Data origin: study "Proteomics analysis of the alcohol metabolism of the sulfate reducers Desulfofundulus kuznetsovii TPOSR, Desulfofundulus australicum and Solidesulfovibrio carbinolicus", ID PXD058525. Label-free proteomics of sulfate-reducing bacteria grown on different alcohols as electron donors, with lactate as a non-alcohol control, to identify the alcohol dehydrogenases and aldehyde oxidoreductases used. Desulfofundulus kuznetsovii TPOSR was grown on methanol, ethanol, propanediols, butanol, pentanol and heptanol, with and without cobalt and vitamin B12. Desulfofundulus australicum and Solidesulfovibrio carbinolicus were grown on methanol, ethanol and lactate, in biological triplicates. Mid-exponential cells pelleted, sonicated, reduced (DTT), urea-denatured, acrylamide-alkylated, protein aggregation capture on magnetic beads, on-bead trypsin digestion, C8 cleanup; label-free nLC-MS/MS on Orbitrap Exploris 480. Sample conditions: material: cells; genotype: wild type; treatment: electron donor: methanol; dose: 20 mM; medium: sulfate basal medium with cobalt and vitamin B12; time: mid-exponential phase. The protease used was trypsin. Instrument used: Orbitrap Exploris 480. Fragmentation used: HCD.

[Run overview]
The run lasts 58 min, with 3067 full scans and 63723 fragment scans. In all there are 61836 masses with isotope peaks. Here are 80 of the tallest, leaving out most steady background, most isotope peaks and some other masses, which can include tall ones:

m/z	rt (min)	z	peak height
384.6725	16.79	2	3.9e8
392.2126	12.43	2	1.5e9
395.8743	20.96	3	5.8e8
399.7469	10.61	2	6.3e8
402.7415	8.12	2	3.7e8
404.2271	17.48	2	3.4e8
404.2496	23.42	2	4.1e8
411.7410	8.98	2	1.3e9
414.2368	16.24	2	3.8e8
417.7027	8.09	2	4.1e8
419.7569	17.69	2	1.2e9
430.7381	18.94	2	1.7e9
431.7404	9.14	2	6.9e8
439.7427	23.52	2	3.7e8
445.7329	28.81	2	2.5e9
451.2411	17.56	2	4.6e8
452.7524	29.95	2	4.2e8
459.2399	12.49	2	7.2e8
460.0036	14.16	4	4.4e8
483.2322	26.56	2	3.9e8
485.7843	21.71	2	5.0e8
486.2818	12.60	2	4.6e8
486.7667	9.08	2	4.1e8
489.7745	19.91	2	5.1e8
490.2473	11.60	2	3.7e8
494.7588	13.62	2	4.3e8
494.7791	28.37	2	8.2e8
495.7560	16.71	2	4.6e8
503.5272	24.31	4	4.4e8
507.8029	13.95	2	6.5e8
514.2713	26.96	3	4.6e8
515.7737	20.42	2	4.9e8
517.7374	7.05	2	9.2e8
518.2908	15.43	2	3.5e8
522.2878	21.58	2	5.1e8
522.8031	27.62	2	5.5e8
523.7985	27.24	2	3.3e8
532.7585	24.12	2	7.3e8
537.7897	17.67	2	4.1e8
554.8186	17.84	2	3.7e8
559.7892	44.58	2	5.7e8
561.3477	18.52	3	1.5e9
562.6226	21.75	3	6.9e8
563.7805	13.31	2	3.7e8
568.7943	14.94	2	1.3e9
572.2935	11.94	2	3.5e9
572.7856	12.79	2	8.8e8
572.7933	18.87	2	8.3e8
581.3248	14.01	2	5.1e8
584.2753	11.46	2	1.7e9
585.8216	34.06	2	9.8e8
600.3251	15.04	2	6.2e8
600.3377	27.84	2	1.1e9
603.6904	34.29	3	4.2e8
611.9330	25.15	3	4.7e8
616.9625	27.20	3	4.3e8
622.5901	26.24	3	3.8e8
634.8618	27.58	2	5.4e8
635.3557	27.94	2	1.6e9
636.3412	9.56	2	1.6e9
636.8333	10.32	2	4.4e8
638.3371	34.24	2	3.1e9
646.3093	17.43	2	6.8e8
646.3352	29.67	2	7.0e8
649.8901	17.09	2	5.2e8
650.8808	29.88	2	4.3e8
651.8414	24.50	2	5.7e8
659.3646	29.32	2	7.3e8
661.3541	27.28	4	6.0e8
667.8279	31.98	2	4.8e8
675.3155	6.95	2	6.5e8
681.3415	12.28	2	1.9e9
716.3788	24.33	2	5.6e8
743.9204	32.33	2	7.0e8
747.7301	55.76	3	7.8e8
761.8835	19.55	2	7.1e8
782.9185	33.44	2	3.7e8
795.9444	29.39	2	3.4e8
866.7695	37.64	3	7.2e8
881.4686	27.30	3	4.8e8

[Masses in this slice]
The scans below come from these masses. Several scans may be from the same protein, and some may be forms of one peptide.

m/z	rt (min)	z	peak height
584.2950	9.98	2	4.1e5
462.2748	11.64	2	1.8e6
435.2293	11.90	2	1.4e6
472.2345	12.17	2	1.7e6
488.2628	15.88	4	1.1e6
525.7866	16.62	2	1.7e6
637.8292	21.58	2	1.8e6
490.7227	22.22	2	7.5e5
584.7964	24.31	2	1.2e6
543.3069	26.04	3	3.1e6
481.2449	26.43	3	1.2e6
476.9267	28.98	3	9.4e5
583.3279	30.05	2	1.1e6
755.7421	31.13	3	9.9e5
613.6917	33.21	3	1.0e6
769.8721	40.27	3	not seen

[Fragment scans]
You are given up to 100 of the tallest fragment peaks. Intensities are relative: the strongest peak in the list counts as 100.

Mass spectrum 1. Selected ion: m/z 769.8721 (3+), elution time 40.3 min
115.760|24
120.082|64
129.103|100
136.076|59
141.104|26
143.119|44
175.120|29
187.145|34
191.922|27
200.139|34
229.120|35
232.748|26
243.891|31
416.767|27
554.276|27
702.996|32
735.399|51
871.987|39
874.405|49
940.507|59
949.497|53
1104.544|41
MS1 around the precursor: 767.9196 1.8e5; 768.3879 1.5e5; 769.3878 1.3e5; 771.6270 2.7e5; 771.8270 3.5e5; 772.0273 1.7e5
Peak annotations: nothing assigned
Likeliest peptide: none found

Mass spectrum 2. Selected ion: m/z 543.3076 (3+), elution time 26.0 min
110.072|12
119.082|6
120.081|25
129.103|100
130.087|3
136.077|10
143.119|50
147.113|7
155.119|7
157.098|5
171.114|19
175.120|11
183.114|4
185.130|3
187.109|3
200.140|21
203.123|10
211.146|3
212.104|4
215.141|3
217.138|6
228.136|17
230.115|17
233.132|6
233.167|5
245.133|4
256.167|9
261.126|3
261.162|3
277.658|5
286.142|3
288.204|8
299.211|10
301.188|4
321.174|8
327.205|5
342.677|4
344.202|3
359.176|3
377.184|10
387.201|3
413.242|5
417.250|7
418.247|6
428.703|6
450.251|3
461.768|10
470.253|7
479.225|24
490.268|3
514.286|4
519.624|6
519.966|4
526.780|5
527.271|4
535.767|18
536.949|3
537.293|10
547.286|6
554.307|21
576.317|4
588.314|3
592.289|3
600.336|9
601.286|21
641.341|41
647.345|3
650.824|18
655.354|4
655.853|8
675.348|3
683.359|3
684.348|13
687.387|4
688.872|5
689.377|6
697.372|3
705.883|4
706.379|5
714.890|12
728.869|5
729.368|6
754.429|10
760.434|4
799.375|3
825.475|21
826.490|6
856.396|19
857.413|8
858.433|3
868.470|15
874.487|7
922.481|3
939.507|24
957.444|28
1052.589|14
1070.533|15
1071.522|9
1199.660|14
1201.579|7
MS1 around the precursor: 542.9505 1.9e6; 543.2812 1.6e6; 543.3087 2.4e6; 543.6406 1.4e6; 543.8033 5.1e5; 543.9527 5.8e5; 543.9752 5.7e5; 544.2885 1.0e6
Peak annotations:
  175.120 y1 +R
  288.204 y2 +L
  417.250 y3 +E
  554.307 y4 +H
  277.658 y4 2+
  641.341 y5 +S
  321.174 y5 2+
  754.429 y6 +I
  868.470 y7 +N
  939.507 y8 +A
  470.253 y8 2+
  1052.589 y9 +L
  1199.660 y10 +F
  600.336 y10 2+
  714.890 y12 2+ +TQ
  519.624 y13 3+ +K
  200.140 b2 +AK
  301.188 b3 +T
  576.317 b5 +QF
  760.434 b7 +LA
  874.487 b8 +N
  922.481 y8-NH3
  655.354 y11-H2O 2+
  655.853 y11-NH3 2+
  705.883 y12-H2O 2+
  706.379 y12-NH3 2+
  183.114 b2-NH3
  537.293 p-H2O 3+
  359.176 internal-TQF-H2O
  377.184 internal-TQF
  490.268 internal-TQFL
  110.072 imm. H
  120.081 imm. F
Likeliest peptide: AKTQFLANISHELR
P(correct): 0.99
Alternatives: none found
Probably co-isolated: GLGVVMLTGDHEATAR/3 at m/z 542.95, with b2 171.114, b3 228.136, b4 327.205, y4 418.247, y5 547.286, y6 684.348, y7 799.375, y8 856.396, y9 957.444, y10 1070.533, y11 1201.579

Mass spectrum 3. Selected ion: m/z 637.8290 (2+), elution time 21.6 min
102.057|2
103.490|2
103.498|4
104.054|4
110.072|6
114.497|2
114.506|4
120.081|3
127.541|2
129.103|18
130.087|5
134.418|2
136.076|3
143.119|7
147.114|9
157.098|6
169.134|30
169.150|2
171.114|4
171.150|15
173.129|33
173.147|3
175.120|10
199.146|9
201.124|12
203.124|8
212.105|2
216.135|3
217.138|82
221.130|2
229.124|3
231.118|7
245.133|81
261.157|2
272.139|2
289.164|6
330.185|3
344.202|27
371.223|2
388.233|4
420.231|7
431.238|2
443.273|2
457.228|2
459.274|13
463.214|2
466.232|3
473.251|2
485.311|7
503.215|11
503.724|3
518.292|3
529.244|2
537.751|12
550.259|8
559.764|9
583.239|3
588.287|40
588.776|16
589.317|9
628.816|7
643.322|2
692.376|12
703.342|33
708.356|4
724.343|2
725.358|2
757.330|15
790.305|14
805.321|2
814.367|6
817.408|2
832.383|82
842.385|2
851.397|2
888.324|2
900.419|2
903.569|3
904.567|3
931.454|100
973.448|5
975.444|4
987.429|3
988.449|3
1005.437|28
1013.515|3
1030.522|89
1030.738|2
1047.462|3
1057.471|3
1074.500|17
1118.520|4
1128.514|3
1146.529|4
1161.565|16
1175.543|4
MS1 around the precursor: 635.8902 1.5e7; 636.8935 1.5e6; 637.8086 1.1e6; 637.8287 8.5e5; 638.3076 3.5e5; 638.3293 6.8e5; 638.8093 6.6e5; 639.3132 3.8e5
Peak annotations:
  175.120 y1 +R
  289.164 y2 +N
  388.233 y3 +V
  459.274 y4 +A
  703.342 y6 +DE
  832.383 y7 +E
  931.454 y8 +V
  466.232 y8 2+
  1030.522 y9 +V
  1161.565 y10 +M
  245.133 b2 +IM
  344.202 b3 +V
  443.273 b4 +V
  272.139 y2-NH3
  814.367 y7-H2O
  457.228 y8-H2O 2+
  217.138 a2
  143.119 internal-AV-CO
  171.114 internal-AV
  171.150 internal-VV-CO
  199.146 internal-VV
  203.124 internal-MV-CO
  231.118 internal-MV
  330.185 internal-MVV
  102.057 imm. E
  104.054 imm. M
Likeliest peptide: IMVVEDEAVNR
P(correct): 0.99
Alternatives: none found

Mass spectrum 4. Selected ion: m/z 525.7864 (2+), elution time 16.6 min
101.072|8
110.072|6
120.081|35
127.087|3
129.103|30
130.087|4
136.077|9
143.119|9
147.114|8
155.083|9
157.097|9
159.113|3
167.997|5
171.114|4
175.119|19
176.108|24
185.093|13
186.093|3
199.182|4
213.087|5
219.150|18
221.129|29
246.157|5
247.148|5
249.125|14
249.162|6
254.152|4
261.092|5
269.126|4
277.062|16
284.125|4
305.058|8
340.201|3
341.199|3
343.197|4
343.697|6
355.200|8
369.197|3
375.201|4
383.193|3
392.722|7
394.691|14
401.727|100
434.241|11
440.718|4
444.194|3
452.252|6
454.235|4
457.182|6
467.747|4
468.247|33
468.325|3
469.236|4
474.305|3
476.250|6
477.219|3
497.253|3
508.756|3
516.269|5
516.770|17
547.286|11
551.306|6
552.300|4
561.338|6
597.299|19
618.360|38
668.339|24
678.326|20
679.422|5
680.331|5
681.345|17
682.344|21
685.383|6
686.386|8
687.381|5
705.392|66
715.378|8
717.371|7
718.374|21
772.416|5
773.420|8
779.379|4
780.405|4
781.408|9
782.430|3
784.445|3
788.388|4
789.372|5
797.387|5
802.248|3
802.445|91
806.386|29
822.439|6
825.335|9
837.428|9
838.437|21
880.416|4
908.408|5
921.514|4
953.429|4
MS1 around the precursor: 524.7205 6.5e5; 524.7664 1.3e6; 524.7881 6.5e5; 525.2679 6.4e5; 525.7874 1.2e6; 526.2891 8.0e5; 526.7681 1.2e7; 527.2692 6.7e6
Peak annotations:
  175.119 y1 +R
  474.305 y4 +VTV
  561.338 y5 +S
  618.360 y6 +G
  705.392 y7 +S
  802.445 y8 +P
  401.727 y8 2+
  452.252 y9 2+ +T
  249.125 b2 +FT
  687.381 y7-H2O
  392.722 y8-H2O 2+
  221.129 a2
  120.081 imm. F
Likeliest peptide: FTPSGSVTVR
P(correct): 0.98
Alternatives: none found
Probably co-isolated: FVQMATEAR/2 at m/z 526.77, with y2 246.157, b2 247.148, b3 375.201, y4 476.250, y5 547.286, b6 678.326, y7 806.386

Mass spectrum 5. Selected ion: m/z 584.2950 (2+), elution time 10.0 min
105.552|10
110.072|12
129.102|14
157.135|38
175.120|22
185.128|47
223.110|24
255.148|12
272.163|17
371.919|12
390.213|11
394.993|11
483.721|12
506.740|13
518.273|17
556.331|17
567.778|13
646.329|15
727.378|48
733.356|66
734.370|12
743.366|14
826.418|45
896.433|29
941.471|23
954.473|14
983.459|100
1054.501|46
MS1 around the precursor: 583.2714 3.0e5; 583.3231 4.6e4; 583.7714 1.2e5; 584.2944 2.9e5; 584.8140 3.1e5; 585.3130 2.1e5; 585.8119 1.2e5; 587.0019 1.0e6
Peak annotations:
  175.120 y1 +R
  390.213 y3 +SQ
  518.273 y4 +Q
  646.329 y5 +Q
  733.356 y6 +S
  896.433 y7 +Y
  983.459 y8 +S
  1054.501 y9 +A
  185.128 b2 +IA
  272.163 b3 +S
  483.721 y8-NH3 2+
  157.135 a2
Likeliest peptide: IASYSQQSQR
P(correct): 0.99
Alternatives: none found

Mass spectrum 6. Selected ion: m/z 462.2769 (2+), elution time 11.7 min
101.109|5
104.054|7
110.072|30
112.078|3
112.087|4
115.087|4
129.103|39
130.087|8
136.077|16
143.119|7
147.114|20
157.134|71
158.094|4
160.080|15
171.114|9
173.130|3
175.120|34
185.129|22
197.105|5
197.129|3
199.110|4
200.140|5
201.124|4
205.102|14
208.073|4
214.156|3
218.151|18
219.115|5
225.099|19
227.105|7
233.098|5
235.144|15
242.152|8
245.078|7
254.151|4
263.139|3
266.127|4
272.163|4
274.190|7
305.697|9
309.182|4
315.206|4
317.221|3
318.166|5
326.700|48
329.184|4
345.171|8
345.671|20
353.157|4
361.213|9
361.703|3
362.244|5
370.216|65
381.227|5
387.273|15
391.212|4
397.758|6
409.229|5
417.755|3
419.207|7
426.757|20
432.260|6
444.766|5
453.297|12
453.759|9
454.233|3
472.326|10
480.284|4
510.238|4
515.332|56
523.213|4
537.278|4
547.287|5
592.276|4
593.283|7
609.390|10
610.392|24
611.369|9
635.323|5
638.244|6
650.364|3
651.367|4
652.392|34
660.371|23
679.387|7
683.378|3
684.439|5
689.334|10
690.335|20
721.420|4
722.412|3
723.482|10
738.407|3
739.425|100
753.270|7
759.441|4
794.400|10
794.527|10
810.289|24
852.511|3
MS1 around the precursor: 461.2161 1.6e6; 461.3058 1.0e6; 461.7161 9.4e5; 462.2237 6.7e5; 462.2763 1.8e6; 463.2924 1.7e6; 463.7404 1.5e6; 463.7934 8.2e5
Peak annotations:
  175.120 y1 +R
  274.190 y2 +V
  387.273 y3 +L
  515.332 y4 +Q
  652.392 y5 +H
  326.700 y5 2+
  739.425 y6 +S
  370.216 y6 2+
  852.511 y7 +L
  426.757 y7 2+
  185.129 b2 +AL
  272.163 b3 +S
  537.278 b5 +HQ
  650.364 b6 +L
  158.094 y1-NH3
  721.420 y6-H2O
  361.213 y6-H2O 2+
  361.703 y6-NH3 2+
  417.755 y7-H2O 2+
  254.151 b3-H2O
  391.212 b4-H2O
  157.134 a2
  453.759 p-NH3 2+
  173.130 internal-LS-CO
  197.105 internal-SH-CO
  201.124 internal-LS
  214.156 internal-QL-CO
  225.099 internal-SH
  242.152 internal-QL
  266.127 internal-HQ
  353.157 internal-SHQ
  110.072 imm. H
  112.087 imm. R-NH3
Likeliest peptide: ALSHQLVR
P(correct): 0.99
Alternatives: none found
Probably co-isolated: YVLDKER/2 at m/z 461.76, with b2 263.139, y3 432.260, y4 547.287, y5 660.371, y6 759.441

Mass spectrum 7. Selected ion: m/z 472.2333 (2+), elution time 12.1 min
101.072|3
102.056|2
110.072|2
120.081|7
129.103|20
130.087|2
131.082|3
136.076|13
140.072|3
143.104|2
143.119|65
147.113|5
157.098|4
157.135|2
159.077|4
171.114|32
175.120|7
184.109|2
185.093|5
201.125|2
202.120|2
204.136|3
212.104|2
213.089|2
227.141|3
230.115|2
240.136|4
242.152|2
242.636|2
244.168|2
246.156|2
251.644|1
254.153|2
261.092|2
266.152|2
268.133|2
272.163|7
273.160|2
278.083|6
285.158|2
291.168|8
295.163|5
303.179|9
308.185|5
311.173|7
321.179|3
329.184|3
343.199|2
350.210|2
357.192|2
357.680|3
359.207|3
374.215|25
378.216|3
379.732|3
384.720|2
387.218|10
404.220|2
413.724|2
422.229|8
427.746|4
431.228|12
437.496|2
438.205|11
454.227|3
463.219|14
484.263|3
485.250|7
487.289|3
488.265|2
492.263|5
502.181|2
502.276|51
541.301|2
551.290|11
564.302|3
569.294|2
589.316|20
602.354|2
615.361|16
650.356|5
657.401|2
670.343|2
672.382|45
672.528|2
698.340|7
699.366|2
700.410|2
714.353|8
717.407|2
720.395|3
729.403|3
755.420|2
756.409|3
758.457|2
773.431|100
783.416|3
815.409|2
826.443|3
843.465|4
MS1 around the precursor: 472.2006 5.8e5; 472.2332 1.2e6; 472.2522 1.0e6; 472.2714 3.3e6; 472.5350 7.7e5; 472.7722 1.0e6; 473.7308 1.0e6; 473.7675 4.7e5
Peak annotations:
  147.113 y1 +K
  204.136 y2 +G
  291.168 y3 +S
  438.205 y4 +M[Oxidation]
  551.290 y5 +L
  714.353 y6 +Y
  357.680 y6 2+
  815.409 y7 +T
  230.115 b2 +QT
  129.103 y1-H2O
  130.087 y1-NH3
  273.160 y3-H2O
  487.289 y5-CH4SO
  650.356 y6-CH4SO
  212.104 b2-H2O
  213.089 b2-NH3
  101.072 a1
  202.120 a2
  136.076 imm. Y
Likeliest peptide: QTYLM[Oxidation]SGK
P(correct): 0.90
Alternatives: none found
Probably co-isolated: AVTGIQAGAR/2 at m/z 472.27, with b2 171.114, y1 175.120, y2 246.156, b3 272.163, y3 303.179, b4 329.184, y4 374.215, y5 502.276, y6 615.361, y7 672.382, y8 773.431

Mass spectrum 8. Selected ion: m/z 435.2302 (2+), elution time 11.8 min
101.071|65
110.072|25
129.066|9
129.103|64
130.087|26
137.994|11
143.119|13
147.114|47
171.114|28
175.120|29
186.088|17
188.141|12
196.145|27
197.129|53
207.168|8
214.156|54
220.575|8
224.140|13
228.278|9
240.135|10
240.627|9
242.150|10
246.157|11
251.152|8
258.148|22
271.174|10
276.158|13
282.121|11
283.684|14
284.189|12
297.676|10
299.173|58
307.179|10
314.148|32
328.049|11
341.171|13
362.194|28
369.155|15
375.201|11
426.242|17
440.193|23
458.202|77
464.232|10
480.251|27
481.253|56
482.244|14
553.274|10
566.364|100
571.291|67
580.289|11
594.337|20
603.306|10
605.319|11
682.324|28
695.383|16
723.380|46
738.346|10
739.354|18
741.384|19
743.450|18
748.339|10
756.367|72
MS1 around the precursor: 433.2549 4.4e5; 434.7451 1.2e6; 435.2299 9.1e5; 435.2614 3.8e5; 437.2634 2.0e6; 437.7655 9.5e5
Peak annotations:
  314.148 y3 +HSA
  458.202 y5 +GS
  571.291 y6 +I
  756.367 y8 +GQ
  171.114 b2 +LG
  299.173 b3 +Q
  440.193 y5-H2O
  553.274 y6-H2O
  682.324 y7-NH3
  341.171 y7-H2O 2+
  143.119 a2
  240.135 internal-IGS-H2O
  258.148 internal-IGS
  282.121 internal-GSH
  369.155 internal-GSHS
  101.071 imm. Q
  110.072 imm. H
Likeliest peptide: LGQIGSHSA
P(correct): 0.95
Alternatives: none found

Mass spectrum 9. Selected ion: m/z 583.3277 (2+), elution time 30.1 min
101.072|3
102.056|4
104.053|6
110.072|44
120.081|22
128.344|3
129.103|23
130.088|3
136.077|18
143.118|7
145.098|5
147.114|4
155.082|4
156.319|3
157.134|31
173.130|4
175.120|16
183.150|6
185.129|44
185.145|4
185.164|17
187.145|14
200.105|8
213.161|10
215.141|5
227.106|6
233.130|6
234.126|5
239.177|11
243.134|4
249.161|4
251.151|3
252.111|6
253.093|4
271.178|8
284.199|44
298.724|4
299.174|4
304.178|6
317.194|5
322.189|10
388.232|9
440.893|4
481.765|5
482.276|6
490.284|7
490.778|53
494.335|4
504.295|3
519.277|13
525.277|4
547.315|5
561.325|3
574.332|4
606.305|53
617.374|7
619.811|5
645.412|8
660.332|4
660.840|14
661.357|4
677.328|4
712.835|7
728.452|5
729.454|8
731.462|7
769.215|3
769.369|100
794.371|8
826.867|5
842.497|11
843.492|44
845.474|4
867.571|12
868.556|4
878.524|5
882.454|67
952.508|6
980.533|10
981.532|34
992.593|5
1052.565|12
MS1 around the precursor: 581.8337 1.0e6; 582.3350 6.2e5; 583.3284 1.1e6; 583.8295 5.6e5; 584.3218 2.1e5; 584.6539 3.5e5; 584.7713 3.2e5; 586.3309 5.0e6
Peak annotations:
  175.120 y1 +R
  317.194 y3 +AA
  388.232 y4 +A
  519.277 y5 +M
  606.305 y6 +S
  769.369 y7 +Y
  882.454 y8 +L
  981.532 y9 +V
  1052.565 y10 +A
  185.129 b2 +LA
  284.199 b3 +V
  157.134 a2
  185.164 internal-VL-CO
  213.161 internal-VL
  104.053 imm. M
  136.077 imm. Y
Likeliest peptide: LAVLYSMAAAR
P(correct): 0.99
Alternatives: none found

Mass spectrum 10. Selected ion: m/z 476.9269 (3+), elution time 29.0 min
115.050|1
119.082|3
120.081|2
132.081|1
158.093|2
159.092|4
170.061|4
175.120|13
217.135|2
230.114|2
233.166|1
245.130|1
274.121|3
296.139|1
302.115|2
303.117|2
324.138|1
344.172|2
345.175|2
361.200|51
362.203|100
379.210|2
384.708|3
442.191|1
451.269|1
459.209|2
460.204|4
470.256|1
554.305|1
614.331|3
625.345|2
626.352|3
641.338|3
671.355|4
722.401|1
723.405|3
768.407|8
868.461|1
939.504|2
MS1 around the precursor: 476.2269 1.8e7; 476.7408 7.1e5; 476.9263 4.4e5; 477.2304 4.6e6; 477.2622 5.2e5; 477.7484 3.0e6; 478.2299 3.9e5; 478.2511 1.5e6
Against scan 2, the neutral mass is about 199.14 Da lighter. Shared peaks include scan 2's y1, y4, y5, y7, y8 and y8 2+.
Peak annotations:
  175.120 y1 +R
  554.305 y4 +HEL
  641.338 y5 +S
  868.461 y7 +NI
  939.504 y8 +A
  470.256 y8 2+
  230.114 b2 +TQ
  158.093 y1-NH3
  120.081 imm. F
Likeliest peptide: TQFLANISHELR
P(correct): 0.90
Alternatives: none found
Probably co-isolated: WPGYYIR/2 at m/z 477.75, with y3 451.269, y4 614.331, y5 671.355, y6 768.407

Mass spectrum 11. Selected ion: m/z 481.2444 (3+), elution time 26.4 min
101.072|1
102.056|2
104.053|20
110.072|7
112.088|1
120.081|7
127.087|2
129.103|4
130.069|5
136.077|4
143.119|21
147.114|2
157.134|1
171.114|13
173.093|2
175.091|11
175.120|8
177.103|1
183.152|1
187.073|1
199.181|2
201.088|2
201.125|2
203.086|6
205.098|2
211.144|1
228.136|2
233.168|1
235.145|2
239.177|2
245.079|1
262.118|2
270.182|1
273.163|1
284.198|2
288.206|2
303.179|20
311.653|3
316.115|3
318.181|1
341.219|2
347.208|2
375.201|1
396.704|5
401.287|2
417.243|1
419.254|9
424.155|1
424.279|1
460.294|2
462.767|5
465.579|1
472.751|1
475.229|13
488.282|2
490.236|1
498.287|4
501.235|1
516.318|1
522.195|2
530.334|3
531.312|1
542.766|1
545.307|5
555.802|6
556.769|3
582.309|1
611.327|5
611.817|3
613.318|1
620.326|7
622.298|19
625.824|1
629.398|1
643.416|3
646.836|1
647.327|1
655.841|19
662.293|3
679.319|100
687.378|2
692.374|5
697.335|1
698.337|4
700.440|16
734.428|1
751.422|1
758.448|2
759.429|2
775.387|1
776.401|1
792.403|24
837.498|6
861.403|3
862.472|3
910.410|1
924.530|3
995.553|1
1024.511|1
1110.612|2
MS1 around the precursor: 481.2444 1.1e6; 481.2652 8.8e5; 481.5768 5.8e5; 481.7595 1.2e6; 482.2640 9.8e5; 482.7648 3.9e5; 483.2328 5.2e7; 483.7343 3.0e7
Peak annotations:
  175.120 y1 +R
  288.206 y2 +L
  401.287 y3 +L
  530.334 y4 +E
  643.416 y5 +L
  700.440 y6 +G
  837.498 y7 +H
  419.254 y7 2+
  924.530 y8 +S
  462.767 y8 2+
  498.287 y9 2+ +A
  555.802 y10 2+ +D
  620.326 y11 2+ +E
  655.841 y12 2+ +A
  203.086 b2 +MA
  611.817 y11-NH3 2+
  646.836 y12-H2O 2+
  647.327 y12-NH3 2+
  175.091 a2
  316.115 internal-AED
  102.056 imm. E
  104.053 imm. M
  110.072 imm. H
  112.088 imm. R-NH3
Likeliest peptide: MAEDASHGLELLR
P(correct): 0.99
Alternatives: none found
Probably co-isolated: GLIGFGDQR/2 at m/z 481.76, with b2 171.114, b3 284.198, y2 303.179, b4 341.219, y4 475.229, y5 622.298, y6 679.319, y7 792.403

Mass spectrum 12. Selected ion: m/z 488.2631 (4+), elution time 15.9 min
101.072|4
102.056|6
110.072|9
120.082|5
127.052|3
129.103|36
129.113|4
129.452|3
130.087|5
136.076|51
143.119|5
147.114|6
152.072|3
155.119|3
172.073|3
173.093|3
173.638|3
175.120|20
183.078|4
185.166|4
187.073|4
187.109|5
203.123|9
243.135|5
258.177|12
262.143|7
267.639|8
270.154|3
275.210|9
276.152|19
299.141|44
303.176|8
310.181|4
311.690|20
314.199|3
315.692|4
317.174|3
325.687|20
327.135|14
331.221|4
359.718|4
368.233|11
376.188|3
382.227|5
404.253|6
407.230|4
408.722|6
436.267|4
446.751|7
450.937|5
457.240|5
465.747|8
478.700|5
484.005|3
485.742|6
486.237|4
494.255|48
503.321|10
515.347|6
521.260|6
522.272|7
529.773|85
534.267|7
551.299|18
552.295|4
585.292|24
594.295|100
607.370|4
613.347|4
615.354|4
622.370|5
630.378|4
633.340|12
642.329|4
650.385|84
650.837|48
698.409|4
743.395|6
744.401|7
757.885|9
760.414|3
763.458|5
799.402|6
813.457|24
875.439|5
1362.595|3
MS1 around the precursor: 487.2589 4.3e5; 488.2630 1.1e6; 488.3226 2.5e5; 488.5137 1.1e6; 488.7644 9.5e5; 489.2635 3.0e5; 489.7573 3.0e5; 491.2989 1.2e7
Peak annotations:
  175.120 y1 +R
  331.221 y2 +R
  515.347 y4 +AL
  258.177 y4 2+
  630.378 y5 +D
  315.692 y5 2+
  408.722 y7 2+ +GE
  465.747 y8 2+ +N
  494.255 y9 2+ +G
  529.773 y10 2+ +A
  594.295 y11 2+ +E
  650.837 y12 2+ +I
  757.885 y14 2+ +DV
  436.267 b4
  551.299 b5 +D
  276.152 b5 2+
  325.687 b6 2+ +V
  763.458 b7 +I
  382.227 b7 2+
  446.751 b8 2+ +E
  314.199 y2-NH3
  613.347 y5-NH3
  799.402 y7-NH3
  485.742 y9-NH3 2+
  521.260 y10-NH3 2+
  585.292 y11-H2O 2+
  642.329 y12-NH3 2+
  534.267 b5-NH3
  267.639 b5-NH3 2+
  633.340 b6-NH3
  317.174 b6-NH3 2+
  484.005 p-NH3 4+
  172.073 internal-GN
  187.073 internal-GE
  243.135 internal-IE
  102.056 imm. E
  110.072 imm. H
  129.113 imm. R
Likeliest peptide: KLGHDVIEAGNGEDALRR
P(correct): 0.99
Alternatives: none found

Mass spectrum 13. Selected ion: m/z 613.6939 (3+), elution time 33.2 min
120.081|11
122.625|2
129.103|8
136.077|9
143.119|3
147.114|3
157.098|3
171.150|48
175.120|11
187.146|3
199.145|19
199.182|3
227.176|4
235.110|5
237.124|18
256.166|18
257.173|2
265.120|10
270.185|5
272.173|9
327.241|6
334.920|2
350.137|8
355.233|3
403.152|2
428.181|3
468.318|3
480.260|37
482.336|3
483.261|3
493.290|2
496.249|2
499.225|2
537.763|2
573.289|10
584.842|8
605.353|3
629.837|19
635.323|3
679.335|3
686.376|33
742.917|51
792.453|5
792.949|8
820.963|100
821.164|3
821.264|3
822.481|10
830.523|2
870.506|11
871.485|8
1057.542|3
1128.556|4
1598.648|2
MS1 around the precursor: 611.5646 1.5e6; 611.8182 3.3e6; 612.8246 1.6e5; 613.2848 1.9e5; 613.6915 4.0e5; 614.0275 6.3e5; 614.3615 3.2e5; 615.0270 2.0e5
Peak annotations:
  175.120 y1 +R
  635.323 y5
  480.260 y8 2+ +APR
  573.289 y10 2+ +AD
  629.837 y11 2+ +L
  686.376 y12 2+ +L
  742.917 y13 2+ +L
  792.453 y14 2+ +V
  820.963 y15 2+ +G
  870.506 y16 2+ +V
  199.145 b2 +VV
  256.166 b3 +G
  355.233 b4 +V
  468.318 b5 +L
  1128.556 y10-NH3
  171.150 a2
  327.241 a4
  129.103 internal-VG-CO
  157.098 internal-VG
  199.182 internal-LL-CO
  227.176 internal-LL
  235.110 internal-YA
  270.185 internal-GVL
  136.077 imm. Y
  792.949 y14 2+ isotope
Likeliest peptide: VVGVLLLADAPRPYAER
P(correct): 0.99
Alternatives: none found

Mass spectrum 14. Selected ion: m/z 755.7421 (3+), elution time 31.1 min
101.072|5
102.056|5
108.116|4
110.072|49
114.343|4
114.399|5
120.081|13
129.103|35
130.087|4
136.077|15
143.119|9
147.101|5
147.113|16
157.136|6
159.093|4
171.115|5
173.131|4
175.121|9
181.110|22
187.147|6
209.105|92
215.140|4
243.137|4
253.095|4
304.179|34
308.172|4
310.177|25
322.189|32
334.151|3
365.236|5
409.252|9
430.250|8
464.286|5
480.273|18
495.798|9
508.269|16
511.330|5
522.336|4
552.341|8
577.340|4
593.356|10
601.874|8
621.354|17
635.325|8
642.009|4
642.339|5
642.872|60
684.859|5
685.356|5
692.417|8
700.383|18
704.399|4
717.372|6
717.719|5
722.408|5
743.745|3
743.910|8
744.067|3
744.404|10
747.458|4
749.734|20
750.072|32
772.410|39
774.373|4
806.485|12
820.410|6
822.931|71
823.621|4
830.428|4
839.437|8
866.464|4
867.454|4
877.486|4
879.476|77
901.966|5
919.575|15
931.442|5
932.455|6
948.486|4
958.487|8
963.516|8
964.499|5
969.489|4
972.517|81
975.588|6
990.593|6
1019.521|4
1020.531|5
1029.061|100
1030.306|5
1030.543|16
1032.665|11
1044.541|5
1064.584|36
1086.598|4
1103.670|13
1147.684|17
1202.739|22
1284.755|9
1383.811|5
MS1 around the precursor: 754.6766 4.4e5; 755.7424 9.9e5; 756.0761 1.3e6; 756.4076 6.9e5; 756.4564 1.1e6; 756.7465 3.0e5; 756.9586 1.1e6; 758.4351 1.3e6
Peak annotations:
  175.121 y1 +R
  430.250 y4 +PTG
  948.486 y9
  700.383 y14 2+
  743.910 y15 2+ +S
  772.410 y16 2+ +G
  822.931 y17 2+ +T
  879.476 y18 2+ +L
  972.517 y19 2+ +W
  1029.061 y20 2+ +L
  1064.584 y21 2+ +A
  209.105 b2 +HA
  322.189 b3 +L
  508.269 b4 +W
  621.354 b5 +L
  722.408 b6 +T
  866.464 b8 +GS
  963.516 b9 +P
  931.442 y9-NH3
  1044.541 y10-NH3
  1020.531 y20-NH3 2+
  304.179 b3-H2O
  704.399 b6-H2O
  744.404 b15-H2O 2+
  181.110 a2
  480.273 a4
  749.734 p-H2O 3+
  750.072 p-NH3 3+
  143.119 internal-IG-CO
  171.115 internal-IG
  187.147 internal-LT-CO
  215.140 internal-LT
  110.072 imm. H
  159.093 imm. W
Likeliest peptide: HALWLTGSPIGAIGMSSRPTGR
P(correct): 0.90
Alternatives: none found
Probably co-isolated: KVHDILGNLLVYK/2 at m/z 756.46, with y1 147.113, y2 310.177, b3 365.236, y4 522.336, y7 806.485, y8 919.575, b10 1103.670, y10 1147.684, b11 1202.739, y12 1383.811

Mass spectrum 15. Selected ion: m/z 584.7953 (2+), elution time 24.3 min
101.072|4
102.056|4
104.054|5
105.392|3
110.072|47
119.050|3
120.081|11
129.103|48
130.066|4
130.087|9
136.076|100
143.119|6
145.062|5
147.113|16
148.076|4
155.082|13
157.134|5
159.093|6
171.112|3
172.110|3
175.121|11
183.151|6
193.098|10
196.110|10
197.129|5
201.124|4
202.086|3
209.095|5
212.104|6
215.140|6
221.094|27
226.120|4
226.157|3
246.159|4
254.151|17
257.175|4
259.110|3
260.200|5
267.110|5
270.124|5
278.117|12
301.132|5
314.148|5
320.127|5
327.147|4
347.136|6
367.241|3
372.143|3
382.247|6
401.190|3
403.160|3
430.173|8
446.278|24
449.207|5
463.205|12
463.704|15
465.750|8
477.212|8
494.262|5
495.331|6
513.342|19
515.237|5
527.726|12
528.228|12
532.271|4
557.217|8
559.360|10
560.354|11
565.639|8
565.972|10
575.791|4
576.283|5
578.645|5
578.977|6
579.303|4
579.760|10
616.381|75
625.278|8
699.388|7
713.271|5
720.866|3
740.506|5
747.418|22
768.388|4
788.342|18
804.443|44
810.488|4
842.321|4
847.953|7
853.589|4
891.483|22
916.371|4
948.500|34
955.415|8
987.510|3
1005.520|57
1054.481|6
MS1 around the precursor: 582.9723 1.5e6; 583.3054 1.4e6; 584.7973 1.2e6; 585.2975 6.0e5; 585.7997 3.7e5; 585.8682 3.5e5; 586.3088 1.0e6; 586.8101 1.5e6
Peak annotations:
  175.121 y1 +R
  246.159 y2 +A
  446.278 y4 +SI
  559.360 y5 +L
  616.381 y6 +G
  747.418 y7 +M
  804.443 y8 +G
  891.483 y9 +S
  948.500 y10 +G
  1005.520 y11 +G
  221.094 b2 +YG
  278.117 b3 +G
  465.750 y10-H2O 2+
  987.510 y11-H2O
  494.262 y11-H2O 2+
  347.136 b4-H2O
  193.098 a2
  575.791 p-H2O 2+
  576.283 p-NH3 2+
  143.119 internal-GL-CO
  145.062 internal-GS
  171.112 internal-GL
  201.124 internal-LS
  202.086 internal-GGS
  104.054 imm. M
  136.076 imm. Y
Likeliest peptide: YGGSGMGLSIAR
P(correct): 0.99
Alternatives: none found

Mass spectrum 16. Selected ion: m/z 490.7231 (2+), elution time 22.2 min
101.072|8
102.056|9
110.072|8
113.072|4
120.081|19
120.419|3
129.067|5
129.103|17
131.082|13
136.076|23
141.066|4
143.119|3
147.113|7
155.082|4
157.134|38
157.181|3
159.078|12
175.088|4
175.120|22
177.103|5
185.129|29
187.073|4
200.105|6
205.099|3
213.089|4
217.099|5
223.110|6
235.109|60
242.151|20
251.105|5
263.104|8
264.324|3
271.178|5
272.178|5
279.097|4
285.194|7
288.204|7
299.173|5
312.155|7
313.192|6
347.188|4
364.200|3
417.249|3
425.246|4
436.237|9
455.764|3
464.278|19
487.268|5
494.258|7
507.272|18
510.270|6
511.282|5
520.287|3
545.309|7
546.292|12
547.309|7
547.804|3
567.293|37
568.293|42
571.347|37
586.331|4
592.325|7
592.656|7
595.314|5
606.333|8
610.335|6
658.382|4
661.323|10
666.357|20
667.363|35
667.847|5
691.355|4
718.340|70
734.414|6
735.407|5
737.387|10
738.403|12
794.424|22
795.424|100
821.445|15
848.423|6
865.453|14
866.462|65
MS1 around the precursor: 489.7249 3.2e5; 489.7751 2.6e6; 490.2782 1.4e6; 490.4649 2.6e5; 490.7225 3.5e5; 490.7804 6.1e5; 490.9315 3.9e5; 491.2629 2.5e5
Peak annotations:
  175.120 y1 +R
  288.204 y2 +L
  417.249 y3 +E
  546.292 y4 +E
  661.323 y5 +D
  718.340 y6 +G
  263.104 b2 +DF
  271.178 y2-NH3
  235.109 a2
  102.056 imm. E
  120.081 imm. F
Likeliest peptide: DFGDEELR
P(correct): 0.99
Alternatives: none found
Probably co-isolated: IAGAVGFSTR/2 at m/z 489.78, with b2 185.129, b3 242.151, b4 313.192, y4 510.270, y5 567.293, y6 666.357, y8 794.424, y9 865.453

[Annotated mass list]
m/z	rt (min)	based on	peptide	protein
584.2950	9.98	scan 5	IASYSQQSQR	thyX
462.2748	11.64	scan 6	ALSHQLVR	thyX
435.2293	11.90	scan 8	LGQIGSHSA	thyX
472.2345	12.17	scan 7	QTYLM[Oxidation]SGK	Pyruvoyl-dependent arginine decarboxylase AaxB (A0A4V0YQW9)
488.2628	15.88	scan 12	KLGHDVIEAGNGEDALRR	histidine kinase (A0A4P6HIE4)
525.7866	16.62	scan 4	FTPSGSVTVR	histidine kinase (A0A4P6HIE4)
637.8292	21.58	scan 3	IMVVEDEAVNR	histidine kinase (A0A4P6HIE4)
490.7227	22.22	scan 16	DFGDEELR	histidine kinase (A0A4P6HIE4)
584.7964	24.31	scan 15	YGGSGMGLSIAR	histidine kinase (A0A4P6HIE4)
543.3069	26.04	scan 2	AKTQFLANISHELR	histidine kinase (A0A4P6HIE4)
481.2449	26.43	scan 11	MAEDASHGLELLR	histidine kinase (A0A4P6HIE4)
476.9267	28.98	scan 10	TQFLANISHELR	histidine kinase (A0A4P6HIE4)
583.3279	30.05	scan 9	LAVLYSMAAAR	histidine kinase (A0A4P6HIE4)
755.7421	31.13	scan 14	HALWLTGSPIGAIGMSSRPTGR	histidine kinase (A0A4P6HIE4)
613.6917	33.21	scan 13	VVGVLLLADAPRPYAER	histidine kinase (A0A4P6HIE4)
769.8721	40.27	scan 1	unknown	-

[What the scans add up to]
- Scans 2, 3, 4, 9, 10, 11, 12, 13, 14, 15 and 16: 11 peptides of histidine kinase (C3Y92_03180, A0A4P6HIE4, Solidesulfovibrio carbinolicus). These scans cover residues 298-305, 310-322, 368-389, 469-485, 493-503, 523-536, 654-663, 723-734, 787-797 and 806-823 of its 911 residues.
- Scans 5, 6 and 8: 3 peptides of Flavin-dependent thymidylate synthase (thyX, A0A4P6HIH8, Solidesulfovibrio carbinolicus). These scans cover residues 82-89, 92-101 and 240-248 of its 248 residues.